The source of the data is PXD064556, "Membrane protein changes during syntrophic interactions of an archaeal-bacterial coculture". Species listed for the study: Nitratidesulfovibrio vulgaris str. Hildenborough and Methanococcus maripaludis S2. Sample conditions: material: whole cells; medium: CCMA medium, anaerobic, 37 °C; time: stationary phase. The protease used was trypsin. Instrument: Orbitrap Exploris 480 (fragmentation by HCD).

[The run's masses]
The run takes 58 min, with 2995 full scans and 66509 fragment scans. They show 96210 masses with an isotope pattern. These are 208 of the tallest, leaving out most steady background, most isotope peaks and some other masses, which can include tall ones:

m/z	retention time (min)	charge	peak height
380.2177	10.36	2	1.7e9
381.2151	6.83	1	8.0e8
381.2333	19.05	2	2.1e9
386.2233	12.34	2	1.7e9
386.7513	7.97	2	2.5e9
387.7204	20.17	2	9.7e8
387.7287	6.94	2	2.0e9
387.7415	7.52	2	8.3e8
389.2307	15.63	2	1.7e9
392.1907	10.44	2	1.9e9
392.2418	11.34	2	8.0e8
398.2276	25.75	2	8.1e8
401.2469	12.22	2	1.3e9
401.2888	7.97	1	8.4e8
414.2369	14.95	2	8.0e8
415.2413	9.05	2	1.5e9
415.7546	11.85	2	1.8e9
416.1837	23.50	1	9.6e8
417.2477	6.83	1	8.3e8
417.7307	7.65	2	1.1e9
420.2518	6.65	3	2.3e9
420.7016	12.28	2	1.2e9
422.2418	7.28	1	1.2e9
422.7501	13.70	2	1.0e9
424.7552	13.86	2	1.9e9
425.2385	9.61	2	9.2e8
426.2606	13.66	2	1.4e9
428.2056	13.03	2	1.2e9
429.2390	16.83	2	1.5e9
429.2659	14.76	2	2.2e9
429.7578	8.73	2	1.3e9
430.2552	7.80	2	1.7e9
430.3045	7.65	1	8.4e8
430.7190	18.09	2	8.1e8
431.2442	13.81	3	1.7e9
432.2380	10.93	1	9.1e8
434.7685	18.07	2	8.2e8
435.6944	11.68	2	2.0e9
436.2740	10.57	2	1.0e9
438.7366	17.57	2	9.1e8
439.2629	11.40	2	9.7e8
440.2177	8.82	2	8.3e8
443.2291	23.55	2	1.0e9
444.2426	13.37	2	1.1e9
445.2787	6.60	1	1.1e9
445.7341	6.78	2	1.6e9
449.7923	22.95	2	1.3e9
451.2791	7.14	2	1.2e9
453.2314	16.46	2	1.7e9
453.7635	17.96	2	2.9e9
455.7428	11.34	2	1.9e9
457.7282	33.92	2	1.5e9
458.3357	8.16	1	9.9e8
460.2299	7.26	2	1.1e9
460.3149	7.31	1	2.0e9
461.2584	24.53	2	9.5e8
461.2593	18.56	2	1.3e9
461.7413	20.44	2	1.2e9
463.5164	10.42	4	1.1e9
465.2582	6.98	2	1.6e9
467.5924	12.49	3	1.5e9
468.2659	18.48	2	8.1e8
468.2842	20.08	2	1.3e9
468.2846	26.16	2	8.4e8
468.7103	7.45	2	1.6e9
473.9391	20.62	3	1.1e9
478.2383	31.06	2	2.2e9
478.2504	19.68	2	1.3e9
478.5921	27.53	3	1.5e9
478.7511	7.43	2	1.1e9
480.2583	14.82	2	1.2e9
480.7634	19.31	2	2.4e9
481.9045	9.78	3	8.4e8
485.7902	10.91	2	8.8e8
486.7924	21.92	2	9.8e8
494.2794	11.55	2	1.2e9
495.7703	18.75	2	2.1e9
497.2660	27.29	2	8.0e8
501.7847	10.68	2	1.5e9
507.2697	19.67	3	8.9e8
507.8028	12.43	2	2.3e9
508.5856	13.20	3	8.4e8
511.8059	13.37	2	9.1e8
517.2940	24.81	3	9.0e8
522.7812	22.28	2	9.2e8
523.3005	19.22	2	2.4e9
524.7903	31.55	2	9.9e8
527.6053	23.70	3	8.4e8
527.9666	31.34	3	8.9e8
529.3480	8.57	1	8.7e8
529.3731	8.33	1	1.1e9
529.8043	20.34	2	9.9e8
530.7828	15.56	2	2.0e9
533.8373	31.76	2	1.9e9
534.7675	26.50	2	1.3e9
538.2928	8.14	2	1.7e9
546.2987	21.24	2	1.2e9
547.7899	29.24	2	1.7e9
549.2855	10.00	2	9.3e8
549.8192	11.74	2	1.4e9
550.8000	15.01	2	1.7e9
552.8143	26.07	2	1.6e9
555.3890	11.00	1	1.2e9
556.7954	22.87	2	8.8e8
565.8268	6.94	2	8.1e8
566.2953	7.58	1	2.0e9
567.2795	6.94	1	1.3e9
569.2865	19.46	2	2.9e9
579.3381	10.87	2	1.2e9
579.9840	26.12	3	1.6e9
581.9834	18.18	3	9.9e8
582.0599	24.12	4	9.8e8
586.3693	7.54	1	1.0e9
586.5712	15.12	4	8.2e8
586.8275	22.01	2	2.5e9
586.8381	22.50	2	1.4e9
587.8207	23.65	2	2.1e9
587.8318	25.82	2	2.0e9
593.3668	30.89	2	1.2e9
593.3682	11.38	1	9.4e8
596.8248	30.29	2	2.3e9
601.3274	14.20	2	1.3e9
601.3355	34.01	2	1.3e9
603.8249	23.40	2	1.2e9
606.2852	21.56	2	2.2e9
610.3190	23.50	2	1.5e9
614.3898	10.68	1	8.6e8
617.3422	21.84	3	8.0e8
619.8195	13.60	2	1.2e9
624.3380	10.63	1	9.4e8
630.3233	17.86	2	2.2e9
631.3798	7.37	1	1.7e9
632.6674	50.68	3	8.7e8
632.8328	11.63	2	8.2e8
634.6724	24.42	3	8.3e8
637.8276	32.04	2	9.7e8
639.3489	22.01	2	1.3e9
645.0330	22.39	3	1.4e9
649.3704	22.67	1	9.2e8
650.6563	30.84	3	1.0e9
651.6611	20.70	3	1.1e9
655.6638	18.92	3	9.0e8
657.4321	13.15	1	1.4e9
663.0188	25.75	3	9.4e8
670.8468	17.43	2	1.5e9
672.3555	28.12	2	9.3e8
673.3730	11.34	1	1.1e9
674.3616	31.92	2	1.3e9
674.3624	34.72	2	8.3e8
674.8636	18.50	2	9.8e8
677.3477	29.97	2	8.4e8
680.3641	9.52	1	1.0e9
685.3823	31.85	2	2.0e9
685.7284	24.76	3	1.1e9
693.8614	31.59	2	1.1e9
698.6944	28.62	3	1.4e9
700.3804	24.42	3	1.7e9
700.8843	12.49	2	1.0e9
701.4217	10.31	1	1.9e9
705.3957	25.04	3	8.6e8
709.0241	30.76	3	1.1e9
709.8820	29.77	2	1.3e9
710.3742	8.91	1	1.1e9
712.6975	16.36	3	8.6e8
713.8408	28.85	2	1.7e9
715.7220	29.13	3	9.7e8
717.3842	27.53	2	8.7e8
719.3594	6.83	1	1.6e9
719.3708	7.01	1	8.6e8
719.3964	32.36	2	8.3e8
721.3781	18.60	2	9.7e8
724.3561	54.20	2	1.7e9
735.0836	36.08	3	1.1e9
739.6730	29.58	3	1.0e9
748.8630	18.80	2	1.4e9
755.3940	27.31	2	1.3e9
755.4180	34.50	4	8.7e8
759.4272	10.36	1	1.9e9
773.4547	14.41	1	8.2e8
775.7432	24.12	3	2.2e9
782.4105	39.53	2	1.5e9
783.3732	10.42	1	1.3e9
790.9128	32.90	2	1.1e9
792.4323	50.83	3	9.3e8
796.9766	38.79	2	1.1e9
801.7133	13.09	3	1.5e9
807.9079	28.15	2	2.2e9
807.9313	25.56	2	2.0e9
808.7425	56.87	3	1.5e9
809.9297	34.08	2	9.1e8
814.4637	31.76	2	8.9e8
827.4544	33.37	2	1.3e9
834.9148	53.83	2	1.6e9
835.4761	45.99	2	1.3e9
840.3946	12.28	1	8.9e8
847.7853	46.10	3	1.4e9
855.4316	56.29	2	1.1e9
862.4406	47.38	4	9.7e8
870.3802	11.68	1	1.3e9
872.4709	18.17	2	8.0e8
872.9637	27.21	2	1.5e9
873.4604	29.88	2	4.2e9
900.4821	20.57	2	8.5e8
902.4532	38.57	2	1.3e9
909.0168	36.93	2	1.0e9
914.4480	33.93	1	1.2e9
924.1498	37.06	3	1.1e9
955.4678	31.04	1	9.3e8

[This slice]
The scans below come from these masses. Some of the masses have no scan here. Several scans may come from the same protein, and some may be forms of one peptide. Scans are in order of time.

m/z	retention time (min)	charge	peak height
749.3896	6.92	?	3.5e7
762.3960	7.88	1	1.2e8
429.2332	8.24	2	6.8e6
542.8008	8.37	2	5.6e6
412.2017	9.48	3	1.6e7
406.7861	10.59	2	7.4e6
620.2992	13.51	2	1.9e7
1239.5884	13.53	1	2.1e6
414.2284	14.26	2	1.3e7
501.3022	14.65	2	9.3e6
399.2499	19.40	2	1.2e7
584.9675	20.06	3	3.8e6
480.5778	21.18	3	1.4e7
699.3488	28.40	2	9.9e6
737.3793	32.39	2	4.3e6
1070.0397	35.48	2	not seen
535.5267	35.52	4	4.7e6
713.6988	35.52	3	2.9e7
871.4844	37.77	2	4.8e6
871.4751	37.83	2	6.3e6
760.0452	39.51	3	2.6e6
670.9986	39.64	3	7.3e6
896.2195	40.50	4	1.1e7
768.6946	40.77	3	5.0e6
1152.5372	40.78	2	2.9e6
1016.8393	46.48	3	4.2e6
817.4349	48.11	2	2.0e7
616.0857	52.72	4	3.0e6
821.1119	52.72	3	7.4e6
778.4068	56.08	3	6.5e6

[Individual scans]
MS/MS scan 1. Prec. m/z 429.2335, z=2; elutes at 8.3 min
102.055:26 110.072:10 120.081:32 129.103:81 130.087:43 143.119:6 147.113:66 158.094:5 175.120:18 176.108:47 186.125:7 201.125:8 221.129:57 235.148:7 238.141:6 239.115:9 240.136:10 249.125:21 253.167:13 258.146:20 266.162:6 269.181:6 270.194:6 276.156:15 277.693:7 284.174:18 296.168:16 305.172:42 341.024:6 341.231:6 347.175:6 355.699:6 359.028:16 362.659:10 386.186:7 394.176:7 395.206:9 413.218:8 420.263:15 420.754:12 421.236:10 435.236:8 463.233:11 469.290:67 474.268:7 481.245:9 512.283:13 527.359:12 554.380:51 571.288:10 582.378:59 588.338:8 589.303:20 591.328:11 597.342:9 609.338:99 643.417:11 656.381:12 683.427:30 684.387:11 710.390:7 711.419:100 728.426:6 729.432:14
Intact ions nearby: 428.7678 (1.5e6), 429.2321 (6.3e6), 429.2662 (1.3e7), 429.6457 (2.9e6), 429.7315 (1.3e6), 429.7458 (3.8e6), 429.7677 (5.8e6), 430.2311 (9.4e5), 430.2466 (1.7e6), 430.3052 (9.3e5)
Peaks accounted for: 147.113 y1, 284.174 y2, 413.218 y3, 512.283 y4, 609.338 y5, 305.172 y5 2+, 710.390 y6, 355.699 y6 2+, 249.125 b2, 129.103 y1-H2O, 130.087 y1-NH3, 266.162 y2-H2O, 395.206 y3-H2O, 591.328 y5-H2O, 296.168 y5-H2O 2+, 347.175 b6-H2O 2+, 221.129 a2, 463.233 PVEH internal, 102.055 immonium E, 110.072 immonium H, 120.081 immonium F
Rank 1: FTPVEHK
ID confidence: 99%
Protein: F420-dependent formate dehydrogenase 2 subunit alpha (fdhA2, F1SVN3, Methanococcus maripaludis)

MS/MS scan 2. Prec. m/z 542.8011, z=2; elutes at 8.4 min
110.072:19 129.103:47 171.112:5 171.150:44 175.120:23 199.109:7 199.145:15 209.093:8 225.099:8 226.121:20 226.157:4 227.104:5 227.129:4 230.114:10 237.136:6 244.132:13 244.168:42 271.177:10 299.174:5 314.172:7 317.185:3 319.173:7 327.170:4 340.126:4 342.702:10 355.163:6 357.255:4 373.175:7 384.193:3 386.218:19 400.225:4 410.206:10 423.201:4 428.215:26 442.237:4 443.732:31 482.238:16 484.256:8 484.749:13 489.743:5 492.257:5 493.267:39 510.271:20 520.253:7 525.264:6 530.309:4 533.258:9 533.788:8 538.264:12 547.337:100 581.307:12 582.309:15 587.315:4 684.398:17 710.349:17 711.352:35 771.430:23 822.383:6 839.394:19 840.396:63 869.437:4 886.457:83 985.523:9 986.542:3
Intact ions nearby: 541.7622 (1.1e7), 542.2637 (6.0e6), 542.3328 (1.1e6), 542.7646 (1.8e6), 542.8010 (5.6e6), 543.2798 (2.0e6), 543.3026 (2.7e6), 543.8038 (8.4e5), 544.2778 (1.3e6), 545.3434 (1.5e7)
Peaks accounted for: 175.120 y1, 547.337 y4, 684.398 y5, 342.702 y5 2+, 771.430 y6, 386.218 y6 2+, 886.457 y7, 443.732 y7 2+, 985.523 y8, 493.267 y8 2+, 199.145 b2, 314.172 b3, 538.264 b5, 530.309 y4-NH3, 869.437 y7-NH3, 484.256 y8-H2O 2+, 484.749 y8-NH3 2+, 520.253 b5-H2O, 171.150 a2, 510.271 a5, 225.099 SH internal, 340.126 DSH internal, 110.072 immonium H
Rank 1: VVDSHPFKR
ID confidence: 99%
Protein: F420-dependent formate dehydrogenase 2 subunit alpha (fdhA2, F1SVN3, Methanococcus maripaludis)
Probably mixed in: DKEEVYGSR [z=2] - 244.132 b2, 319.173 y3, 373.175 b3, 482.238 y4, 581.307 y5, 710.349 y6, 839.394 y7

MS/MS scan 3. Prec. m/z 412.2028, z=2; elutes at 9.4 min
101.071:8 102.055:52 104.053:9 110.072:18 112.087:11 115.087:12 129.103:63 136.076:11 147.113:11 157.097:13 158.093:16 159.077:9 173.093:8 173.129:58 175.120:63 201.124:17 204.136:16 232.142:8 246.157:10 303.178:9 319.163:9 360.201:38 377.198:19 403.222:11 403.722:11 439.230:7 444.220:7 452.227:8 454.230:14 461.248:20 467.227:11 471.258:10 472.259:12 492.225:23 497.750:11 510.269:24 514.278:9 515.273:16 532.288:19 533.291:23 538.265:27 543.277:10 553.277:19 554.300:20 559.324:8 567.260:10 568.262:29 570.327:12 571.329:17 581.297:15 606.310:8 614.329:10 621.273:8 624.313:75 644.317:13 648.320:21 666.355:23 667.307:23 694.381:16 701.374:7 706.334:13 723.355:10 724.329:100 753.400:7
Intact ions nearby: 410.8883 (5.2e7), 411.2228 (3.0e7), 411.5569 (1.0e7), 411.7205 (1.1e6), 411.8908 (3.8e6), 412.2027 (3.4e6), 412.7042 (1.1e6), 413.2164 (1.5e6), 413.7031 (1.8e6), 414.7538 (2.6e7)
Peaks accounted for: 175.120 y1, 467.227 y3, 538.265 y4, 667.307 y5, 724.329 y6, 157.097 b2, 158.093 y1-NH3, 129.103 a2, 102.055 immonium E, 112.087 immonium R-NH3, 136.076 immonium Y
Rank 1: VGEAYER
ID confidence: 98%
Protein: F420-dependent formate dehydrogenase 2 subunit alpha (fdhA2, F1SVN3, Methanococcus maripaludis)
Probably mixed in: KLDNVEATGAGR [z=3] - 232.142 y2, 303.178 y3, 360.201 y4, 461.248 y5, 471.258 b4, 532.288 y6, 570.327 b5

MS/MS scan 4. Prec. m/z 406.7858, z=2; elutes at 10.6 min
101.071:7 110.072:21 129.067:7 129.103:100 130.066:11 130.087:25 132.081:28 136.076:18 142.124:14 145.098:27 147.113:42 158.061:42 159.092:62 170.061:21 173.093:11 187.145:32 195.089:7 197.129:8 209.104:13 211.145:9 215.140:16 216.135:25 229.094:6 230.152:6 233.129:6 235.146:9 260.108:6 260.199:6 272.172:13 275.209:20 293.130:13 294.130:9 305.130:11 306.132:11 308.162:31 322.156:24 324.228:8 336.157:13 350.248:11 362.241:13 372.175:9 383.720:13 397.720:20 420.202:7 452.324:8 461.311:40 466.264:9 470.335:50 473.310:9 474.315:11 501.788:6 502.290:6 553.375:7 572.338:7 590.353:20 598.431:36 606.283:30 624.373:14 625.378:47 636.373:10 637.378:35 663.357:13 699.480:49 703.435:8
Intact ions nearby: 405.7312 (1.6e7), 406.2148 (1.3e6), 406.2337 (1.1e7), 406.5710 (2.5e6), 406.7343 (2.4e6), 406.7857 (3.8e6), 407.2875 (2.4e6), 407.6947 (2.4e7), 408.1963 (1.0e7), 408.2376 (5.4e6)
Peaks accounted for: 147.113 y1, 260.199 y2, 470.335 y4, 598.431 y5, 699.480 y6, 215.140 b2, 553.375 b5, 129.103 y1-H2O, 130.087 y1-NH3, 452.324 y4-H2O, 197.129 b2-H2O, 187.145 a2, 324.228 PLI internal
Rank 1: LTKPLIK
ID confidence: 99%
Protein: F420-dependent formate dehydrogenase 2 subunit alpha (fdhA2, F1SVN3, Methanococcus maripaludis)

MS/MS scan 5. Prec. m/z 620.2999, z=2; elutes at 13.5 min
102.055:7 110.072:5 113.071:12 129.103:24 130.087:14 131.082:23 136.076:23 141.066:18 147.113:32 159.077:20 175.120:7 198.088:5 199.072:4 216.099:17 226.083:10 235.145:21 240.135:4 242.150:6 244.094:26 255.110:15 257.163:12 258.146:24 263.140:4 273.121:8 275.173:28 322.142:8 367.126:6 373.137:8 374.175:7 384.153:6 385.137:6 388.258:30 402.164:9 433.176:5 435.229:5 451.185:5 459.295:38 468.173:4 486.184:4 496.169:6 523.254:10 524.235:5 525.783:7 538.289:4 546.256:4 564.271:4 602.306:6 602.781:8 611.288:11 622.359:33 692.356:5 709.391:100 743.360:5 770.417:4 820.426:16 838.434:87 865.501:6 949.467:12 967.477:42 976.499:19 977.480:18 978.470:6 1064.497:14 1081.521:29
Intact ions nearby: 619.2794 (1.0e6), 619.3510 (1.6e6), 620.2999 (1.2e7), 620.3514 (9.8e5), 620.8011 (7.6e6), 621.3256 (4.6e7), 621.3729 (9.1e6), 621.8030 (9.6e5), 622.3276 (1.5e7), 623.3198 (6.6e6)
Peaks accounted for: 147.113 y1, 275.173 y2, 388.258 y3, 459.295 y4, 622.359 y5, 709.391 y6, 838.434 y7, 967.477 y8, 1081.521 y9, 159.077 b2, 273.121 b3, 402.164 b4, 129.103 y1-H2O, 130.087 y1-NH3, 257.163 y2-H2O, 258.146 y2-NH3, 820.426 y7-H2O, 949.467 y8-H2O, 1064.497 y9-NH3, 141.066 b2-H2O, 255.110 b3-H2O, 384.153 b4-H2O, 385.137 b4-NH3, 131.082 a2, 611.288 p-H2O 2+, 198.088 TN-H2O internal, 216.099 TN internal, 226.083 NE-H2O internal, 242.150 LQ internal, 244.094 NE internal, 322.142 SYA internal, 373.137 NEE internal, 435.229 SYAL internal, 451.185 ESYA internal, 102.055 immonium E, 136.076 immonium Y
Rank 1: GTNEESYALQK
ID confidence: 99%
Protein: F420-dependent formate dehydrogenase 2 subunit alpha (fdhA2, F1SVN3, Methanococcus maripaludis)

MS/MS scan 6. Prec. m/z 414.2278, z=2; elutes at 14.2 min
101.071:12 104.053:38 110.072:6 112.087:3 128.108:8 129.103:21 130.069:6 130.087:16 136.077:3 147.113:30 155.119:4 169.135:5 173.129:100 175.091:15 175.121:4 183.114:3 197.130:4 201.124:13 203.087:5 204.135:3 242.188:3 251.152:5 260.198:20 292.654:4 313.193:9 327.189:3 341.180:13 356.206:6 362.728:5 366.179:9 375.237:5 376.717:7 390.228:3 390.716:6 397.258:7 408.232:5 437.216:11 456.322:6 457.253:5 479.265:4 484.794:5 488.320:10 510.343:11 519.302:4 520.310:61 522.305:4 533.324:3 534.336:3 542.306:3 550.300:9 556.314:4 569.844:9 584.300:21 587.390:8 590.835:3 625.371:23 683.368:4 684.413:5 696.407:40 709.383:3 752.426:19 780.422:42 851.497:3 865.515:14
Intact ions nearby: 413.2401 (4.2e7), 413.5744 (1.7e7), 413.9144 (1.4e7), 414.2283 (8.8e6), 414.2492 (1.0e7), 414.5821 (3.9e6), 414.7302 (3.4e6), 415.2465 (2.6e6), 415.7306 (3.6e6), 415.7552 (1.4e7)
Peaks accounted for: 147.113 y1, 260.198 y2, 397.258 y3, 510.343 y4, 625.371 y5, 696.407 y6, 203.087 b2, 129.103 y1-H2O, 130.087 y1-NH3, 242.188 y2-H2O, 175.091 a2, 366.179 DLH internal, 437.216 ADLH internal, 479.265 DLHL internal, 104.053 immonium M, 110.072 immonium H
Rank 1: MADLHLK
ID confidence: 99%
Protein: F420-dependent formate dehydrogenase 2 subunit alpha (fdhA2, F1SVN3, Methanococcus maripaludis)
Probably mixed in: DRGKPVVLLSR [z=3] - 175.121 y1, 375.237 y3, 457.253 b4, 488.320 y4, 587.390 y5

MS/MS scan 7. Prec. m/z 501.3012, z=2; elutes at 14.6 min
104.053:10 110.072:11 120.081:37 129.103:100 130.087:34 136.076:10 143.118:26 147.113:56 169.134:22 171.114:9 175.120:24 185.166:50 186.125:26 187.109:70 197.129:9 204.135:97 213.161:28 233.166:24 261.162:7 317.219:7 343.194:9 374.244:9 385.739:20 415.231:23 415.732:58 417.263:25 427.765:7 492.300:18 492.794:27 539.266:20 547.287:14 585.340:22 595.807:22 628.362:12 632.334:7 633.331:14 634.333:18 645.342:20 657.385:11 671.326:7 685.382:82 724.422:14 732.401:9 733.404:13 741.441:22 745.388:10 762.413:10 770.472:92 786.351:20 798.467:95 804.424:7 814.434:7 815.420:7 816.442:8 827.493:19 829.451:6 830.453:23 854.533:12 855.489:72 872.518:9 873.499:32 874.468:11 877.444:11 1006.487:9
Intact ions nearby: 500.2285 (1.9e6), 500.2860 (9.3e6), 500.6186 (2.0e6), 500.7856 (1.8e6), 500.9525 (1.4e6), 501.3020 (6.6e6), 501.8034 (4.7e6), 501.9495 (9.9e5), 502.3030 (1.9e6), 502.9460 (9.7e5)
Peaks accounted for: 147.113 y1, 204.135 y2, 317.219 y3, 374.244 y4, 585.340 y6, 741.441 y7, 854.533 y8, 427.765 y8 2+, 261.162 b2, 417.263 b3, 628.362 b5, 685.382 b6, 343.194 b6 2+, 798.467 b7, 855.489 b8, 129.103 y1-H2O, 130.087 y1-NH3, 186.125 y2-H2O, 187.109 y2-NH3, 724.422 y7-NH3, 233.166 a2, 657.385 a6, 770.472 a7, 827.493 a8, 492.300 p-H2O 2+, 492.794 p-NH3 2+, 143.118 GL-CO internal, 171.114 GL internal, 120.081 immonium F
Rank 1: FLRPNGLGK
ID confidence: 99%
Protein: F420-dependent formate dehydrogenase 2 subunit alpha (fdhA2, F1SVN3, Methanococcus maripaludis)

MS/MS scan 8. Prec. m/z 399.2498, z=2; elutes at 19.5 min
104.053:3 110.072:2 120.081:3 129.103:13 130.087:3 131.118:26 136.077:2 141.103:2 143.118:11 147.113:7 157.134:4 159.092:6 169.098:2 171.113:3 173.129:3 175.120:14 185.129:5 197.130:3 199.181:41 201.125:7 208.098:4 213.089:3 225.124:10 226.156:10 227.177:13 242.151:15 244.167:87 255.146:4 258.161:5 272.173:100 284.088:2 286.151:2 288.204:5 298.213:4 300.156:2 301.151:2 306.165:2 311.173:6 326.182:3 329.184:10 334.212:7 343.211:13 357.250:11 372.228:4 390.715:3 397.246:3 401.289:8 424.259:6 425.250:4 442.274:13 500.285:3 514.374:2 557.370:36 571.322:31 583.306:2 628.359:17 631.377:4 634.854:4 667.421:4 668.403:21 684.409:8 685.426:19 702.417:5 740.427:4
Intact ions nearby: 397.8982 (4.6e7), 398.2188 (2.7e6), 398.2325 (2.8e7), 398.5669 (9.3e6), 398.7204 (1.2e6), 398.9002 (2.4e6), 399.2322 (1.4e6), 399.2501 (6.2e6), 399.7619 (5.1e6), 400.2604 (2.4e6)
Peaks accounted for: 175.120 y1, 272.173 y2, 500.285 y4, 571.322 y5, 684.409 y6, 227.177 b2, 298.213 b3, 255.146 y2-NH3, 199.181 a2, 300.156 AID internal
Rank 1: IIAIDPR
ID confidence: 65%
Protein: F420-dependent formate dehydrogenase 2 subunit alpha (fdhA2, F1SVN3, Methanococcus maripaludis), if the peptide is right

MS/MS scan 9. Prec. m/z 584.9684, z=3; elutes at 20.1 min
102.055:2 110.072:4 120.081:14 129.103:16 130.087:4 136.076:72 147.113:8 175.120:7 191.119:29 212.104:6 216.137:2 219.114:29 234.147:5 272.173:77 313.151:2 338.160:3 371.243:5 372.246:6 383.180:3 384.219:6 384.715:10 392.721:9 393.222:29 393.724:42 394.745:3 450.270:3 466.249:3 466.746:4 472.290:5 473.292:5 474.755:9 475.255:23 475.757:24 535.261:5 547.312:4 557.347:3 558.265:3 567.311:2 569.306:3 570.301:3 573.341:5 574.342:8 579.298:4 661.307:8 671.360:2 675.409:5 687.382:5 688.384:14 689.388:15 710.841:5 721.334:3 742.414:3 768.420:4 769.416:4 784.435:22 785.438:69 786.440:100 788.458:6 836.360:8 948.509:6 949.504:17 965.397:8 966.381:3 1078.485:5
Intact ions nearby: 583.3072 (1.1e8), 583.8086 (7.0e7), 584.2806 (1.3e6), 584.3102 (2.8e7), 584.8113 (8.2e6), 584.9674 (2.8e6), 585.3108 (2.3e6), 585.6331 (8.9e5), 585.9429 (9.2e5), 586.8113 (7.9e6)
Peaks accounted for: 147.113 y1, 234.147 y2, 547.312 y5, 675.409 y6, 394.745 y7 2+, 558.265 b5, 721.334 b6, 836.360 b7, 965.397 b8, 1078.485 b9, 661.307 b11 2+, 710.841 b12 2+, 129.103 y1-H2O, 130.087 y1-NH3, 216.137 y2-H2O, 450.270 y8-H2O 2+, 579.298 p-NH3 3+, 102.055 immonium E, 136.076 immonium Y
Rank 1: NRTEGYDELKDVVSK
ID confidence: 99%
Protein: F420-dependent formate dehydrogenase 2 subunit alpha (fdhA2, F1SVN3, Methanococcus maripaludis)

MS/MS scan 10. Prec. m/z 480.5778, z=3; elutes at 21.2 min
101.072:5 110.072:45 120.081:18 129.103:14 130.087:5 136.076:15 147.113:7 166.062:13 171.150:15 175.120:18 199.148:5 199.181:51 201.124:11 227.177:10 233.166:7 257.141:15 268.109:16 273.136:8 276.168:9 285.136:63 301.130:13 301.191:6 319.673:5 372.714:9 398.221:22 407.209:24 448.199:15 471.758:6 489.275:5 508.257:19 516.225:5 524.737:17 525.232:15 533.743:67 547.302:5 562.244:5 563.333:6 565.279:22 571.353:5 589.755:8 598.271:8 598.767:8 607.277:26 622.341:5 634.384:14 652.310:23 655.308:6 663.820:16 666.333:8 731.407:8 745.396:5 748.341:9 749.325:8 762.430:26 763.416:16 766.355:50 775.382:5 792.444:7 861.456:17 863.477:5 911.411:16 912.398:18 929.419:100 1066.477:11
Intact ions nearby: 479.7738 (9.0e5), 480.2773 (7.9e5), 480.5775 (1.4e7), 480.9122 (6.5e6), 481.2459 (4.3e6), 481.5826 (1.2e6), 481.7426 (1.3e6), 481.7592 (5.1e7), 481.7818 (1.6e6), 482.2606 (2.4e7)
Peaks accounted for: 175.120 y1, 276.168 y2, 407.209 y3, 508.257 y4, 565.279 y5, 652.310 y6, 766.355 y7, 929.419 y8, 1066.477 y9, 533.743 y9 2+, 607.277 y10 2+, 663.820 y11 2+, 227.177 b2, 748.341 y7-H2O, 749.325 y7-NH3, 911.411 y8-H2O, 912.398 y8-NH3, 524.737 y9-H2O 2+, 525.232 y9-NH3 2+, 598.271 y10-H2O 2+, 598.767 y10-NH3 2+, 655.308 y11-NH3 2+, 199.181 a2, 257.141 FH-CO internal, 273.136 HY-CO internal, 285.136 FH internal, 301.130 HY internal, 398.221 IFH internal, 448.199 FHY internal, 562.244 FHYN internal, 110.072 immonium H, 120.081 immonium F, 136.076 immonium Y
Rank 1: IIFHYNSGTMTR
ID confidence: 99%
Protein: F420-dependent formate dehydrogenase 2 subunit alpha (fdhA2, F1SVN3, Methanococcus maripaludis)

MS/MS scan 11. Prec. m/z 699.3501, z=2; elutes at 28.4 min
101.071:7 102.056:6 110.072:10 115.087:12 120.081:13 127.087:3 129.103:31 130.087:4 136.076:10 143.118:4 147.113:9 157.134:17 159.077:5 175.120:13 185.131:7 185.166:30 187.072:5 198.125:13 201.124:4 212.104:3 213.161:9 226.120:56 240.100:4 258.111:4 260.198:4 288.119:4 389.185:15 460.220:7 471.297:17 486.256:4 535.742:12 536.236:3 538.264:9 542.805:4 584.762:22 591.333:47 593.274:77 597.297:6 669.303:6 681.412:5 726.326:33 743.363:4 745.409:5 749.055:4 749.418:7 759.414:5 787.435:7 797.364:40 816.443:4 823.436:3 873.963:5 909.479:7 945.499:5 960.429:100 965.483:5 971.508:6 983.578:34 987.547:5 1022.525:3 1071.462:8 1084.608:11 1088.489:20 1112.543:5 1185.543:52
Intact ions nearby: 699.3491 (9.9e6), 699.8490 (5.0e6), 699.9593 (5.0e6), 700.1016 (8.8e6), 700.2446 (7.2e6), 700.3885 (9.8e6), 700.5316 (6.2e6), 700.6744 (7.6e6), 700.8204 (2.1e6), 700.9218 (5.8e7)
Peaks accounted for: 175.120 y1, 538.264 y4, 669.303 y5, 726.326 y6, 797.364 y7, 960.429 y8, 1088.489 y9, 1185.543 y10, 593.274 y10 2+, 213.161 b2, 1071.462 y9-NH3, 535.742 y9-H2O 2+, 536.236 y9-NH3 2+, 584.762 y10-NH3 2+, 185.166 a2, 198.125 PQ-CO internal, 226.120 PQ internal, 389.185 PQY internal, 460.220 PQYA internal, 101.071 immonium Q, 102.056 immonium E, 120.081 immonium F, 136.076 immonium Y
Rank 1: VIPQYAGMSFER
ID confidence: 99%
Protein: F420-dependent formate dehydrogenase 2 subunit alpha (fdhA2, F1SVN3, Methanococcus maripaludis)

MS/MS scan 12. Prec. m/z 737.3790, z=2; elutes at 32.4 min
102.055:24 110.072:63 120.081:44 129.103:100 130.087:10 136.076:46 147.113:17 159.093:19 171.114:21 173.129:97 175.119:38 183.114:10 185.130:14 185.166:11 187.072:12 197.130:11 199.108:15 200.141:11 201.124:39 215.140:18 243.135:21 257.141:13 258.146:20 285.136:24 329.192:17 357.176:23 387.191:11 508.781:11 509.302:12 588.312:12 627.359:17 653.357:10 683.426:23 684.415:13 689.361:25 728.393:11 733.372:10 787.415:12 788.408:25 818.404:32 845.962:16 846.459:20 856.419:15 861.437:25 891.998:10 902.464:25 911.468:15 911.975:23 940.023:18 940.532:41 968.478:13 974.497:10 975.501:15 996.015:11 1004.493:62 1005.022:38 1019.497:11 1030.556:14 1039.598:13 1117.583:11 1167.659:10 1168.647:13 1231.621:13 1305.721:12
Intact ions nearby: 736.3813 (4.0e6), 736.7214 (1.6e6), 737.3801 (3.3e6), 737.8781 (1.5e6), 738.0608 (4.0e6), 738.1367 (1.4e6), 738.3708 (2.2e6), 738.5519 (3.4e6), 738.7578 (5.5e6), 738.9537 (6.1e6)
Peaks accounted for: 175.119 y1, 588.312 y5, 689.361 y6, 818.404 y7, 1004.493 y8, 1231.621 y10, 243.135 b2, 357.176 b3, 215.140 a2, 102.055 immonium E, 159.093 immonium W
Rank 1: LENLWETADLNR
ID confidence: 99%
Protein: F420-dependent formate dehydrogenase 2 subunit alpha (fdhA2, F1SVN3, Methanococcus maripaludis)

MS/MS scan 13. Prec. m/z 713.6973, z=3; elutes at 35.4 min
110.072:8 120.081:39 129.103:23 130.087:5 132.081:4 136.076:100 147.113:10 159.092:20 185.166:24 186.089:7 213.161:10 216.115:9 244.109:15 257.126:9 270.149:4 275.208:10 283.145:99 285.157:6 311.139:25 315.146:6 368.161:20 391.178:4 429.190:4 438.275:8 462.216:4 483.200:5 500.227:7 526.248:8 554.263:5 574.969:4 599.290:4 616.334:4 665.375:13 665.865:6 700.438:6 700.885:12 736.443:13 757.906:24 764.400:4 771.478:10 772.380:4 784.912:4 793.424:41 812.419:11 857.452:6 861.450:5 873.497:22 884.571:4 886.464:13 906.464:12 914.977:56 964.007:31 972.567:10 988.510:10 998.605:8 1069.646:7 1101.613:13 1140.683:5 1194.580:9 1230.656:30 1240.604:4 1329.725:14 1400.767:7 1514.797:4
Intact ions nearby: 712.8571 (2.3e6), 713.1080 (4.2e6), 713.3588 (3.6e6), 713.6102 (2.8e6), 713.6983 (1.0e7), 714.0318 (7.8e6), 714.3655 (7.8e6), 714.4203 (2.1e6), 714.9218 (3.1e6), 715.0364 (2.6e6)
Peaks accounted for: 147.113 y1, 275.208 y2, 438.275 y3, 736.443 y6, 873.497 y7, 972.567 y8, 1101.613 y9, 1230.656 y10, 1329.725 y11, 1400.767 y12, 700.885 y12 2+, 1514.797 y13, 757.906 y13 2+, 793.424 y14 2+, 886.464 y15 2+, 914.977 y16 2+, 988.510 y17 2+, 311.139 b2, 368.161 b3, 129.103 y1-H2O, 130.087 y1-NH3, 784.912 y14-NH3 2+, 906.464 y16-NH3 2+, 283.145 a2, 186.089 AN internal, 216.115 GW-CO internal, 244.109 GW internal, 257.126 ANA internal, 285.157 NAV internal, 315.146 GWA internal, 391.178 FGW internal, 429.190 GWAN internal, 462.216 FGWA internal, 110.072 immonium H, 120.081 immonium F, 136.076 immonium Y, 159.092 immonium W
Rank 1: YFGWANAVEEVHANLYKK
ID confidence: 99%
Protein: Rubrerythrin, putative (DVU_2318, Q729N2, Nitratidesulfovibrio vulgaris)
Probably mixed in: STVAANLAAGLALAGK [z=2] - 700.438 y8, 771.478 y9, 998.605 y11, 1069.646 y12, 1140.683 y13

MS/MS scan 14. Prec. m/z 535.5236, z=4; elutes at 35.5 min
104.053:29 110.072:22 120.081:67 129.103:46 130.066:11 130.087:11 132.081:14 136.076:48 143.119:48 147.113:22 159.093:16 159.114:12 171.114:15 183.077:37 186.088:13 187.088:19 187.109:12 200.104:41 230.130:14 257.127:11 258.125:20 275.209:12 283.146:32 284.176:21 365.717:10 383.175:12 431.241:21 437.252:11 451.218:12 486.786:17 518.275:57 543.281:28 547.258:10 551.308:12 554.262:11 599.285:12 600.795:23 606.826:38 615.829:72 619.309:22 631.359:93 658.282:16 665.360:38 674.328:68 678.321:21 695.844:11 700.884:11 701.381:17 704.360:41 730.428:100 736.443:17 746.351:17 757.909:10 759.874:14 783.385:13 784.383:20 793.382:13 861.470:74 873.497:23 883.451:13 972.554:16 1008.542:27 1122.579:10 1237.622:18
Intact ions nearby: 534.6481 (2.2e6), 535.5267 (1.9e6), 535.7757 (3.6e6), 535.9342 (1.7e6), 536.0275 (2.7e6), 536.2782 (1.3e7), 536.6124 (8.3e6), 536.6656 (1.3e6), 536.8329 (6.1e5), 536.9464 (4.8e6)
Same neutral mass as scan 13, at another charge and at about the same time. Shared peaks include that scan's y1, y2, y6, y7, y8, y12 2+ and y13 2+.
Peaks accounted for: 147.113 y1, 275.209 y2, 736.443 y6, 873.497 y7, 437.252 y7 2+, 972.554 y8, 486.786 y8 2+, 551.308 y9 2+, 615.829 y10 2+, 665.360 y11 2+, 700.884 y12 2+, 757.909 y13 2+, 129.103 y1-H2O, 130.087 y1-NH3, 606.826 y10-H2O 2+, 283.146 a2, 257.127 ANA internal, 110.072 immonium H, 120.081 immonium F, 136.076 immonium Y, 159.093 immonium W, 701.381 y12 2+ M+1
Rank 1: YFGWANAVEEVHANLYKK
ID confidence: 99%
Protein: Rubrerythrin, putative (DVU_2318, Q729N2, Nitratidesulfovibrio vulgaris)

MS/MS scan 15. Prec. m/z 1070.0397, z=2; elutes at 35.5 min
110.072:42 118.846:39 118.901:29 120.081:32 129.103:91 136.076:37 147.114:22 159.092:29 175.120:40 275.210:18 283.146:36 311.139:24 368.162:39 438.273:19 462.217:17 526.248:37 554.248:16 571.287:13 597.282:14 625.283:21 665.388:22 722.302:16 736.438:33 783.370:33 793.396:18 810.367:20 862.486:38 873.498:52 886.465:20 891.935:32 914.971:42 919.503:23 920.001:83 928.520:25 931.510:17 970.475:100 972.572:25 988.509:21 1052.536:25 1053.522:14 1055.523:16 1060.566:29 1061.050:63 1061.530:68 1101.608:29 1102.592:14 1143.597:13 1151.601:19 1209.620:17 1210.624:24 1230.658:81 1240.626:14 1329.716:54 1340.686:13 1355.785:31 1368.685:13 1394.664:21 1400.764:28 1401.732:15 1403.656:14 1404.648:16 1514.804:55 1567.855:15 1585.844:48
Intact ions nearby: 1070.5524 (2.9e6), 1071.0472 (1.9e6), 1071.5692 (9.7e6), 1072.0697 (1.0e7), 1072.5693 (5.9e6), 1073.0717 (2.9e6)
Same neutral mass as scan 14, at another charge and at about the same time. The peaks in common include that scan's y1, y2, y6, y7 and y8.
Peaks accounted for: 147.114 y1, 275.210 y2, 438.273 y3, 736.438 y6, 873.498 y7, 972.572 y8, 1101.608 y9, 1230.658 y10, 1329.716 y11, 1400.764 y12, 1514.804 y13, 1585.844 y14, 886.465 y15 2+, 914.971 y16 2+, 988.509 y17 2+, 311.139 b2, 368.162 b3, 554.248 b4, 625.283 b5, 810.367 b7, 1403.656 b12, 129.103 y1-H2O, 1567.855 y14-H2O, 722.302 b6-NH3, 283.146 a2, 526.248 a4, 597.282 a5, 1061.050 p-H2O 2+, 1061.530 p-NH3 2+, 462.217 FGWA internal, 110.072 immonium H, 120.081 immonium F, 136.076 immonium Y, 159.092 immonium W, 1404.648 b12 M+1
Rank 1: YFGWANAVEEVHANLYKK
ID confidence: 99%
Protein: Rubrerythrin, putative (DVU_2318, Q729N2, Nitratidesulfovibrio vulgaris)

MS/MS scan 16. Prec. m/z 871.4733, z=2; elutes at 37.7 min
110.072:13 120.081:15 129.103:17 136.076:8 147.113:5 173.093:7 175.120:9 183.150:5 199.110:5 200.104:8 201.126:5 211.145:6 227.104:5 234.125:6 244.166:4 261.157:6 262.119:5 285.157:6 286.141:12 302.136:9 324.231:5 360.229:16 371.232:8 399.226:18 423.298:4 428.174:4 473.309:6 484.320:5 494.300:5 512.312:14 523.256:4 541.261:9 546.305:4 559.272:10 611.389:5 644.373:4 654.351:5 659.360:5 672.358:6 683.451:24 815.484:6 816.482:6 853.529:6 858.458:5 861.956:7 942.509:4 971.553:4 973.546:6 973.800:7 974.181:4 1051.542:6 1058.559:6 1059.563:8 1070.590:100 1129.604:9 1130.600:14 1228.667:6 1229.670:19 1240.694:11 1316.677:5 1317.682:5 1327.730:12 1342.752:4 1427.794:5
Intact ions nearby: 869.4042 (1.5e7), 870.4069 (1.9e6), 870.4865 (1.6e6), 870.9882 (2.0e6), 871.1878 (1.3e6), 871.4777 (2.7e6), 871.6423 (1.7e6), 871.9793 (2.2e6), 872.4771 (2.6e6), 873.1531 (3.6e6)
Peaks accounted for: 175.120 y1, 973.546 y9, 1070.590 y10, 1240.694 y12, 1327.730 y13, 173.093 b2, 302.136 b3, 559.272 b6, 672.358 b7, 541.261 b6-H2O, 654.351 b7-H2O, 371.232 LSGI internal
Rank 1: TAELSGIPAETILEAAR
ID confidence: 50%
Close rivals: TAEISGIPAETIIEAAR (confidence 50%)
Mass alone cannot separate the I and L versions.
Protein: F420-dependent formate dehydrogenase 2 subunit alpha (fdhA2, F1SVN3, Methanococcus maripaludis)

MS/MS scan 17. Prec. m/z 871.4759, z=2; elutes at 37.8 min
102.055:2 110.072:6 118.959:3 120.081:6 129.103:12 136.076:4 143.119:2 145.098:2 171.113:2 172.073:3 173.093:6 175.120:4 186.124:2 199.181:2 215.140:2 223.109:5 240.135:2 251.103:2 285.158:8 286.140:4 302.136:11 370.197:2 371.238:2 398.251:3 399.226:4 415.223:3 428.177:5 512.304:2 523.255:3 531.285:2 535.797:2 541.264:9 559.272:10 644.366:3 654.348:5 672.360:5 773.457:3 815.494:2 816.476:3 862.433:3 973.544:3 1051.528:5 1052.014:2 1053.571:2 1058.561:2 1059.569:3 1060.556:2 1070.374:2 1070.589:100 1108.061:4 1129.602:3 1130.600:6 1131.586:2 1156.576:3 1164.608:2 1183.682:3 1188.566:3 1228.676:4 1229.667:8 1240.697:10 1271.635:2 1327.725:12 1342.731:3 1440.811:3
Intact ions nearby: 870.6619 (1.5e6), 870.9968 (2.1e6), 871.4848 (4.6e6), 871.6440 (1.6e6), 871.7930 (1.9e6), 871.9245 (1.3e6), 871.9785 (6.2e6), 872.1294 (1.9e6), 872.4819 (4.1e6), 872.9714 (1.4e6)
Peaks accounted for: 175.120 y1, 773.457 y7, 973.544 y9, 1070.589 y10, 535.797 y10 2+, 1183.682 y11, 1240.697 y12, 1327.725 y13, 1440.811 y14, 173.093 b2, 302.136 b3, 415.223 b4, 559.272 b6, 672.360 b7, 1053.571 y10-NH3, 541.264 b6-H2O, 654.348 b7-H2O, 145.098 a2, 644.366 a7, 143.119 GI-CO internal, 171.113 GI internal, 215.140 TI internal, 102.055 immonium E
Rank 1: TAELSGIPAETILEAAR
ID confidence: 50%
Close rivals: TAEISGIPAETIIEAAR (confidence 50%)
Mass alone cannot separate the I and L versions.
Protein: F420-dependent formate dehydrogenase 2 subunit alpha (fdhA2, F1SVN3, Methanococcus maripaludis)

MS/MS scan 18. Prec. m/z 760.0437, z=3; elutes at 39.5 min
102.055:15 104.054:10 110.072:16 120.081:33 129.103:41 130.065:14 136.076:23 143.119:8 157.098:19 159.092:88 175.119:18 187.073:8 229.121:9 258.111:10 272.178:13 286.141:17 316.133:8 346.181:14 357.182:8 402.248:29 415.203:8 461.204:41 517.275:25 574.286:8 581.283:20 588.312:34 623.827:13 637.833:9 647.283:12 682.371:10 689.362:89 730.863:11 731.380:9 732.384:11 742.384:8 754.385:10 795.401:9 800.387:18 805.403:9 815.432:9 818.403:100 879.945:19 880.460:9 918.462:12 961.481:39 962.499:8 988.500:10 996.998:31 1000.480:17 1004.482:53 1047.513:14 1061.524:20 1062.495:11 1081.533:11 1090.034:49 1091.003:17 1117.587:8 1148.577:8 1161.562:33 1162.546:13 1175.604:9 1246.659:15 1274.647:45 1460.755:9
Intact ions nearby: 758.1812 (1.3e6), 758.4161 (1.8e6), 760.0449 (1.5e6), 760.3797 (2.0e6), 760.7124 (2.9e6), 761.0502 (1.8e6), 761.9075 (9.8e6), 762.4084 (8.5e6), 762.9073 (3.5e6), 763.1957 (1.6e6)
Compared with scan 12, the neutral mass is about 804.37 Da heavier. The peaks in common include that scan's y1, y5, y6, y7 and y8. Moved by the same mass: scan 12's b2 to 1047.513 (b9 here), b3 to 1161.562 (b10 here).
Peaks accounted for: 175.119 y1, 402.248 y3, 517.275 y4, 588.312 y5, 689.362 y6, 818.403 y7, 1004.482 y8, 815.432 y13 2+, 879.945 y14 2+, 961.481 y15 2+, 996.998 y16 2+, 1061.524 y17 2+, 1090.034 y18 2+, 157.098 b2, 286.141 b3, 357.182 b4, 918.462 b8, 1047.513 b9, 1161.562 b10, 581.283 b10 2+, 1274.647 b11, 637.833 b11 2+, 730.863 b12 2+, 800.387 y7-H2O, 129.103 a2, 187.073 GE internal, 229.121 DL internal, 258.111 GEA internal, 316.133 WE internal, 102.055 immonium E, 136.076 immonium Y, 159.092 immonium W
Rank 1: VGEAYERLENLWETADLNR
ID confidence: 99%
Protein: F420-dependent formate dehydrogenase 2 subunit alpha (fdhA2, F1SVN3, Methanococcus maripaludis)

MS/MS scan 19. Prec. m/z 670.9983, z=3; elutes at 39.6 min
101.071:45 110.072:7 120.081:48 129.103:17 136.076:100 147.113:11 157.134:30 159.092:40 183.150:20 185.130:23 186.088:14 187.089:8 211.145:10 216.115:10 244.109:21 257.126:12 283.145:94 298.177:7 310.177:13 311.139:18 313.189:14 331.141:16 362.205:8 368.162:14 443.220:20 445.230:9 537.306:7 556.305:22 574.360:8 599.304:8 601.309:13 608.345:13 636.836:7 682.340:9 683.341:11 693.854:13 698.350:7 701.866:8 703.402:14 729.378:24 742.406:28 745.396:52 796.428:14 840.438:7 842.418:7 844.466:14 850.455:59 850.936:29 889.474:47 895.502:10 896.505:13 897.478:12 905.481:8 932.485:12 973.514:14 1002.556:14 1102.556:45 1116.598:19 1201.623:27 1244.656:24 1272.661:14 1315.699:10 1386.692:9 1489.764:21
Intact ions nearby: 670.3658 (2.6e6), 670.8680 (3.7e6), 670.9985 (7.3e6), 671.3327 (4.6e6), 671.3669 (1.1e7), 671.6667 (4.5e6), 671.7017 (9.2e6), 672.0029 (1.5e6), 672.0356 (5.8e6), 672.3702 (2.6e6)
Compared with scan 15, this peptide measures about 128.09 Da lighter. Recurring here: scan 15's b2, b3 and y1. Moved by the same mass: that scan's y3 to 310.177 (y2 here), y6 to 608.345 (y5 here), y7 to 745.396 (y6 here), y8 to 844.466 (y7 here), y9 to 973.514 (y8 here).
Peaks accounted for: 147.113 y1, 310.177 y2, 537.306 y4, 608.345 y5, 745.396 y6, 844.466 y7, 973.514 y8, 1102.556 y9, 1201.623 y10, 601.309 y10 2+, 1272.661 y11, 636.836 y11 2+, 1386.692 y12, 693.854 y12 2+, 729.378 y13 2+, 850.936 y15 2+, 311.139 b2, 368.162 b3, 129.103 y1-H2O, 842.418 y15-NH3 2+, 283.145 a2, 186.088 AN internal, 216.115 GW-CO internal, 244.109 GW internal, 257.126 ANA internal, 110.072 immonium H, 120.081 immonium F, 136.076 immonium Y, 159.092 immonium W
Rank 1: YFGWANAVEEVHANLYK
ID confidence: 99%
Protein: Rubrerythrin, putative (DVU_2318, Q729N2, Nitratidesulfovibrio vulgaris)
Probably mixed in: ALQPISSAGANIFSVIHMR [z=3] - 185.130 b2, 313.189 b3, 443.220 y3, 556.305 y4, 742.406 y6, 889.474 y7, 1002.556 y8, 1116.598 y9, 1244.656 y11, 1315.699 y12, 1489.764 y14

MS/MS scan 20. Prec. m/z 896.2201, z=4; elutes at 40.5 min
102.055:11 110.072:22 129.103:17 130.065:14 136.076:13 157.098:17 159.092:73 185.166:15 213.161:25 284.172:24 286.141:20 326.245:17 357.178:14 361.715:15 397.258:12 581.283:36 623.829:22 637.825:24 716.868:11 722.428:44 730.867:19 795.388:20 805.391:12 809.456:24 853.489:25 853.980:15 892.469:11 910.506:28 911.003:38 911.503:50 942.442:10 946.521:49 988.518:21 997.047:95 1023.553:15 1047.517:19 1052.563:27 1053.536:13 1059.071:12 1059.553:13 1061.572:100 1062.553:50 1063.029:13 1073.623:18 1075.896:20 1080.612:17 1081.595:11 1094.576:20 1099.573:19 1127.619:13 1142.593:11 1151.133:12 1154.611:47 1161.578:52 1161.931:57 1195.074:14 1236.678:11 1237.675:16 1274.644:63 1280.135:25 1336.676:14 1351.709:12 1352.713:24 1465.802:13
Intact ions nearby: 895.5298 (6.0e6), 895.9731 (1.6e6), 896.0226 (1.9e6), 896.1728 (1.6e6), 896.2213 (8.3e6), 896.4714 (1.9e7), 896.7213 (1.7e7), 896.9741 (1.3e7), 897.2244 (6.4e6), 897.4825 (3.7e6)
Compared with scan 18, this peptide measures about 1303.74 Da heavier. Shared peaks include scan 18's b2, b3, b4, b9, b10 2+, b11, b11 2+ and b12 2+.
Peaks accounted for: 284.172 y2, 397.258 y3, 722.428 y6, 361.715 y6 2+, 809.456 y7, 910.506 y8, 1080.612 y10, 853.489 y15 2+, 911.003 y16 2+, 946.521 y17 2+, 997.047 y18 2+, 1061.572 y19 2+, 1154.611 y20 2+, 1075.896 y27 3+, 1099.573 y28 3+, 1142.593 y29 3+, 157.098 b2, 286.141 b3, 357.178 b4, 805.391 b7, 1047.517 b9, 581.283 b10 2+, 1274.644 b11, 637.825 b11 2+, 730.867 b12 2+, 795.388 b13 2+, 1195.074 b20 2+, 1280.135 b22 2+, 1336.676 b23 2+, 1052.563 y19-H2O 2+, 129.103 a2, 185.166 VL-CO internal, 213.161 VL internal, 102.055 immonium E, 110.072 immonium H, 136.076 immonium Y, 159.092 immonium W, 911.503 y16 2+ M+1
Rank 1: VGEAYERLENLWETADLNREIGLTSPEVLHK
ID confidence: 99%
Protein: F420-dependent formate dehydrogenase 2 subunit alpha (fdhA2, F1SVN3, Methanococcus maripaludis)

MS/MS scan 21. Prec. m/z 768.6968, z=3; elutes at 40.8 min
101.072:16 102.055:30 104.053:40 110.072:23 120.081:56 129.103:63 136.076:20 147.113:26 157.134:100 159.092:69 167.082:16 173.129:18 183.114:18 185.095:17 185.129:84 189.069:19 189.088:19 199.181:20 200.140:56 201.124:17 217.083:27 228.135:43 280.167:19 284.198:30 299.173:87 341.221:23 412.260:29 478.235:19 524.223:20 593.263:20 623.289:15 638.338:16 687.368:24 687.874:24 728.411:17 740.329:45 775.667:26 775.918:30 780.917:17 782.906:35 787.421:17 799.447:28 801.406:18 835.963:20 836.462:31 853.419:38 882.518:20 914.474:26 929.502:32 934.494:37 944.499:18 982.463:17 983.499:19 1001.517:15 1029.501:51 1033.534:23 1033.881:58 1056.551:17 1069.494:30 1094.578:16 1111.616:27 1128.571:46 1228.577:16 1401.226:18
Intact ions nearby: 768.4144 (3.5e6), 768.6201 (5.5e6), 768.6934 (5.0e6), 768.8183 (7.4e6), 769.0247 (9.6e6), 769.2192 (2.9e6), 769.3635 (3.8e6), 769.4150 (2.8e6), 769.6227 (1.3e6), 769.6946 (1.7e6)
Peaks accounted for: 147.113 y1, 478.235 y4, 593.263 y5, 740.329 y6, 853.419 y7, 982.463 y8, 1069.494 y9, 189.069 b2, 801.406 b8, 129.103 y1-H2O, 200.140 y2-H2O, 201.124 y2-NH3, 102.055 immonium E, 104.053 immonium M, 120.081 immonium F
Rank 1: MGAGEKLNFESASEIFDEMAK
ID confidence: 90%
Protein: F420-dependent formate dehydrogenase 2 subunit alpha (fdhA2, F1SVN3, Methanococcus maripaludis)
Probably mixed in: ALNLLSEPSLPAHFVRPPSGDLVWIVDDAAARGPEK [z=5] - 185.129 b2, 299.173 b3, 412.260 b4, 728.411 y7, 799.447 y8, 914.474 y9, 1029.501 y10, 1128.571 y11

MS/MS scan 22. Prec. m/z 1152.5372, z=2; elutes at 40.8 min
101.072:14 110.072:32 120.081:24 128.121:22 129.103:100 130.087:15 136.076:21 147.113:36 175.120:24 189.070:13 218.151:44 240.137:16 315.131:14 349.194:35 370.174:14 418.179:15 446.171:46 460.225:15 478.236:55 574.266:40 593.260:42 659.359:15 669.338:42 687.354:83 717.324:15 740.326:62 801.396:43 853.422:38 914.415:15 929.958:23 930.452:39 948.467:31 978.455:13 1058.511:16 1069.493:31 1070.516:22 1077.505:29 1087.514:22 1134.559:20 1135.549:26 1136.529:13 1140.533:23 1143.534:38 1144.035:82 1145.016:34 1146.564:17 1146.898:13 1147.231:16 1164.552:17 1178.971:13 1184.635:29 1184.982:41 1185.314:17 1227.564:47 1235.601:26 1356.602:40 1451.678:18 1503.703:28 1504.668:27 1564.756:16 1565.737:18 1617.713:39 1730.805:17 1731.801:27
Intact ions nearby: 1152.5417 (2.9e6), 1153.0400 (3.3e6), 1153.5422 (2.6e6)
The same neutral mass as scan 21, in a different charge state and at about the same time. The peaks in common include scan 21's b2, b8, y1, y4, y5, y6, y7 and y9.
Peaks accounted for: 147.113 y1, 218.151 y2, 349.194 y3, 478.236 y4, 593.260 y5, 740.326 y6, 853.422 y7, 1069.493 y9, 1140.533 y10, 1227.564 y11, 1356.602 y12, 1503.703 y13, 1617.713 y14, 1730.805 y15, 929.958 y16 2+, 1058.511 y19 2+, 189.070 b2, 446.171 b5, 574.266 b6, 687.354 b7, 801.396 b8, 948.467 b9, 1077.505 b10, 1164.552 b11, 1235.601 b12, 1451.678 b14, 1564.756 b15, 978.455 b18 2+, 129.103 y1-H2O, 130.087 y1-NH3, 460.225 y4-H2O, 669.338 b7-H2O, 930.452 b9-H2O, 717.324 b14-H2O 2+, 418.179 a5, 659.359 a7, 1143.534 p-H2O 2+, 1144.035 p-NH3 2+, 315.131 GAGE internal, 120.081 immonium F, 1731.801 y15 M+1
Rank 1: MGAGEKLNFESASEIFDEMAK
ID confidence: 99%
Protein: F420-dependent formate dehydrogenase 2 subunit alpha (fdhA2, F1SVN3, Methanococcus maripaludis)

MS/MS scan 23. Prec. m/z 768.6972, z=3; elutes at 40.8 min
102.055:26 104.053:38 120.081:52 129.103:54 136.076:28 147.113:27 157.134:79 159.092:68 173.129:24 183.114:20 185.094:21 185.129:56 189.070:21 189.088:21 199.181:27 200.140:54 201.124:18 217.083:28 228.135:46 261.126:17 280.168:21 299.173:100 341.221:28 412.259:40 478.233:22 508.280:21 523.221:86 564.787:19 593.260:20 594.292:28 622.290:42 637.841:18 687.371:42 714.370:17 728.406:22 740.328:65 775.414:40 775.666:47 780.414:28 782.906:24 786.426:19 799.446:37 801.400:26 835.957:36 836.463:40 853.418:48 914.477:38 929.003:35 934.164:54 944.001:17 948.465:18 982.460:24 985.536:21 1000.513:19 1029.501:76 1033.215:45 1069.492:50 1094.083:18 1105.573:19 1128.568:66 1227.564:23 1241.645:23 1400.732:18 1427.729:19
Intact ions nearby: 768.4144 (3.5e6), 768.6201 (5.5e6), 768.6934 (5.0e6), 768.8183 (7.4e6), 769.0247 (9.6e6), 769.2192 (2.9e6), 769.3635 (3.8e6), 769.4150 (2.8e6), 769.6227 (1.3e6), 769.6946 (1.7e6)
Same precursor as scan 21 and at about the same time. Shared peaks include that scan's b8, y1, y4, y5, y6, y7, y8 and y9.
Peaks accounted for: 147.113 y1, 478.233 y4, 593.260 y5, 740.328 y6, 853.418 y7, 982.460 y8, 1069.492 y9, 1227.564 y11, 189.070 b2, 801.400 b8, 948.465 b9, 129.103 y1-H2O, 200.140 y2-H2O, 201.124 y2-NH3, 102.055 immonium E, 104.053 immonium M, 120.081 immonium F
Rank 1: MGAGEKLNFESASEIFDEMAK
ID confidence: 99%
Protein: F420-dependent formate dehydrogenase 2 subunit alpha (fdhA2, F1SVN3, Methanococcus maripaludis)
Probably mixed in: ALNLLSEPSLPAHFVRPPSGDLVWIVDDAAARGPEK [z=5] - 185.129 b2, 299.173 b3, 412.259 b4, 728.406 y7, 799.446 y8, 914.477 y9, 1029.501 y10, 1128.568 y11, 1427.729 y13

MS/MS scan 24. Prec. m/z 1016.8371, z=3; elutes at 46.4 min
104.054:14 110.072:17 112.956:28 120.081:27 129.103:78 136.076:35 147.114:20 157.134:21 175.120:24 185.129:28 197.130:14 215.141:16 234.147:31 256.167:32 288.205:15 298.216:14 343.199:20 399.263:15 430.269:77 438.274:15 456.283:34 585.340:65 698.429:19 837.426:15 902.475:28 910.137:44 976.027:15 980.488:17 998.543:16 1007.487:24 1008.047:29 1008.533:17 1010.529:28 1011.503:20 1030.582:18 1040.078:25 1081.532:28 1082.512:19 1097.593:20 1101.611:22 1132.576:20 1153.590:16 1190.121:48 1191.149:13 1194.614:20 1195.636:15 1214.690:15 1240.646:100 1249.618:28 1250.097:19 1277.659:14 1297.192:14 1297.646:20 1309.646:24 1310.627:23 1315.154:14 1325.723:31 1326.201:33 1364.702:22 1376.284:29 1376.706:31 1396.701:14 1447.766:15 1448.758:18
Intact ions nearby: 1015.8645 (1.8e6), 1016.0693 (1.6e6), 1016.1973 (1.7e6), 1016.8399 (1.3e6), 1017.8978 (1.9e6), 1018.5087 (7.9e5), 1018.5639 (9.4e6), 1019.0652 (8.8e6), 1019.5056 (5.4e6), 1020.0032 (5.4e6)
Peaks accounted for: 147.114 y1, 234.147 y2, 430.269 y4, 980.488 y9, 1081.532 y10, 1194.614 y11, 1132.576 y20 2+, 1249.618 y22 2+, 1315.154 y23 2+, 1396.701 y24 2+, 256.167 b3, 1310.627 b11, 1309.646 b23 2+, 1240.646 y22-H2O 2+, 129.103 a2, 104.054 immonium M, 110.072 immonium H, 120.081 immonium F, 136.076 immonium Y
Rank 1: GVVYMSFHFLEEATNKLTNSAYDPVSK as its M+1 isotope
ID confidence: 90%
Protein: F420-dependent formate dehydrogenase 2 subunit alpha (fdhA2, F1SVN3, Methanococcus maripaludis)

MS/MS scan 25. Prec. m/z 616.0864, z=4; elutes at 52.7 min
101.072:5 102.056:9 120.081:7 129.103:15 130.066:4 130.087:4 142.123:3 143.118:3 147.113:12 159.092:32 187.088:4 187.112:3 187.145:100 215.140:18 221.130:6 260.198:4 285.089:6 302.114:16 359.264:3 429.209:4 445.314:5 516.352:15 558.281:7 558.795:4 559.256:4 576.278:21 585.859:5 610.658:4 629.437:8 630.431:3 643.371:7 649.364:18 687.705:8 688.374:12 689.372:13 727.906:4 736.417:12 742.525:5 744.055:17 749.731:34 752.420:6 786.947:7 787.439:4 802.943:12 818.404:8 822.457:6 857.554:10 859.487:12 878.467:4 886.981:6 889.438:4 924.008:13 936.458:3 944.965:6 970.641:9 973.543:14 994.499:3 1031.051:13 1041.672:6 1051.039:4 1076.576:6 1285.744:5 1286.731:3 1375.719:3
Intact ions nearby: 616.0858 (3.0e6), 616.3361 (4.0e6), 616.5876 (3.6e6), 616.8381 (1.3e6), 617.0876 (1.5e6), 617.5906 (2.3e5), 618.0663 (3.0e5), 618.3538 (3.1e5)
Peaks accounted for: 147.113 y1, 260.198 y2, 445.314 y4, 516.352 y5, 629.437 y6, 742.525 y7, 857.554 y8, 970.641 y9, 1041.672 y10, 585.859 y11 2+, 1285.744 y12, 643.371 y12 2+, 736.417 y13 2+, 786.947 y14 2+, 822.457 y15 2+, 886.981 y16 2+, 429.209 b4, 576.278 b5, 689.372 b6, 818.404 b7, 889.438 b8, 129.103 y1-H2O, 130.087 y1-NH3, 727.906 y13-NH3 2+, 878.467 y16-NH3 2+, 559.256 b5-NH3, 102.056 immonium E, 120.081 immonium F, 159.092 immonium W
Rank 1: KNGEFIEATWDEALDLIAGKLK
ID confidence: 99%
Protein: F420-dependent formate dehydrogenase 2 subunit alpha (fdhA2, F1SVN3, Methanococcus maripaludis)

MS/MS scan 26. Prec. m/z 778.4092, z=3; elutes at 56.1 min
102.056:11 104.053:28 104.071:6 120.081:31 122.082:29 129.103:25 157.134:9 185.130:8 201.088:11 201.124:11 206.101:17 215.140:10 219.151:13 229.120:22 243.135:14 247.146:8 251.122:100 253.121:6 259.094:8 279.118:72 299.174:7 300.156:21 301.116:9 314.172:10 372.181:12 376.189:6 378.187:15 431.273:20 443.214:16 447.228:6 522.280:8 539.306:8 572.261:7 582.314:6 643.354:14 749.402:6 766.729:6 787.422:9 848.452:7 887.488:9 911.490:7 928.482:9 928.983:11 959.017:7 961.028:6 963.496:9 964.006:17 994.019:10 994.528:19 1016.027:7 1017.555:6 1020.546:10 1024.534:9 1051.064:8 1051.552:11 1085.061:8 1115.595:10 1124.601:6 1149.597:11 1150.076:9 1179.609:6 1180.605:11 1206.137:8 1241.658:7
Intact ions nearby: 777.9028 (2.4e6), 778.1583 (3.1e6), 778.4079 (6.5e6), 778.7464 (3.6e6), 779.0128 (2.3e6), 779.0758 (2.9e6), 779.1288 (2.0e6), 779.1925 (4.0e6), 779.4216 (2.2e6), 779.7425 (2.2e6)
Peaks accounted for: 301.116 b3, 129.103 y1-H2O, 1085.061 b20-H2O 2+, 102.056 immonium E, 120.081 immonium F
Rank 1: NGEFIEATWDEALDLIAGKLK
ID confidence: 30%
Protein: F420-dependent formate dehydrogenase 2 subunit alpha (fdhA2, F1SVN3, Methanococcus maripaludis), if the peptide is right

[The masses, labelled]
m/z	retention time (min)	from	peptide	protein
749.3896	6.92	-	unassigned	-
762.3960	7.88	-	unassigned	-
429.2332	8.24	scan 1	FTPVEHK	fdhA2
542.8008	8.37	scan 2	VVDSHPFKR	fdhA2
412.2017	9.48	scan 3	VGEAYER	fdhA2
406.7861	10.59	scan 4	LTKPLIK	fdhA2
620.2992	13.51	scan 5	GTNEESYALQK	fdhA2
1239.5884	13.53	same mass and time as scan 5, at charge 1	GTNEESYALQK	fdhA2
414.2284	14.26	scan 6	MADLHLK	fdhA2
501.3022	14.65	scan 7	FLRPNGLGK	fdhA2
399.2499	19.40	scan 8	IIAIDPR (uncertain)	fdhA2, if the peptide is right
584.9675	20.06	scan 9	NRTEGYDELKDVVSK	fdhA2
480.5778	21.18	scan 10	IIFHYNSGTMTR	fdhA2
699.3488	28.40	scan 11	VIPQYAGMSFER	fdhA2
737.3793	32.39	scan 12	LENLWETADLNR	fdhA2
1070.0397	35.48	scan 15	YFGWANAVEEVHANLYKK	Rubrerythrin, putative (Q729N2)
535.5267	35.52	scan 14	YFGWANAVEEVHANLYKK	Rubrerythrin, putative (Q729N2)
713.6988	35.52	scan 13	YFGWANAVEEVHANLYKK	Rubrerythrin, putative (Q729N2)
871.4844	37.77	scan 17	TAELSGIPAETILEAAR (I or L uncertain)	fdhA2
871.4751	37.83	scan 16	TAELSGIPAETILEAAR (I or L uncertain)	fdhA2
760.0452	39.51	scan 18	VGEAYERLENLWETADLNR	fdhA2
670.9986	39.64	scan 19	YFGWANAVEEVHANLYK	Rubrerythrin, putative (Q729N2)
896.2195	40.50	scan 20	VGEAYERLENLWETADLNREIGLTSPEVLHK	fdhA2
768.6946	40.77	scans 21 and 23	MGAGEKLNFESASEIFDEMAK	fdhA2
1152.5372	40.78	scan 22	MGAGEKLNFESASEIFDEMAK	fdhA2
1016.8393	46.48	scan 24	GVVYMSFHFLEEATNKLTNSAYDPVSK as its M+1 isotope	fdhA2
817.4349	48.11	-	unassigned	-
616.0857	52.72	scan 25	KNGEFIEATWDEALDLIAGKLK	fdhA2
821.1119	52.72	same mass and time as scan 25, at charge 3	KNGEFIEATWDEALDLIAGKLK	fdhA2
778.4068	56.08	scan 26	NGEFIEATWDEALDLIAGKLK (only a guess)	fdhA2, if the peptide is right

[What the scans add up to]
- Scans 1, 2, 3, 4, 5, 6, 7, 9, 10, 11, 12, 16, 17, 18, 20, 21, 22, 23, 24 and 25: 17 peptides of F420-dependent formate dehydrogenase 2 subunit alpha (fdhA2, F1SVN3, Methanococcus maripaludis). These scans cover residues 29-37, 62-90, 105-115, 204-210, 240-254, 260-276, 350-380, 479-511, 537-552, 571-582 and 636-662 of its 676 residues. Scans 8 and 26 may belong here too.
- Scans 13, 14, 15 and 19: 2 peptides of Rubrerythrin, putative (DVU_2318, Q729N2, Nitratidesulfovibrio vulgaris). These scans cover residues 102-119 of its 164 residues.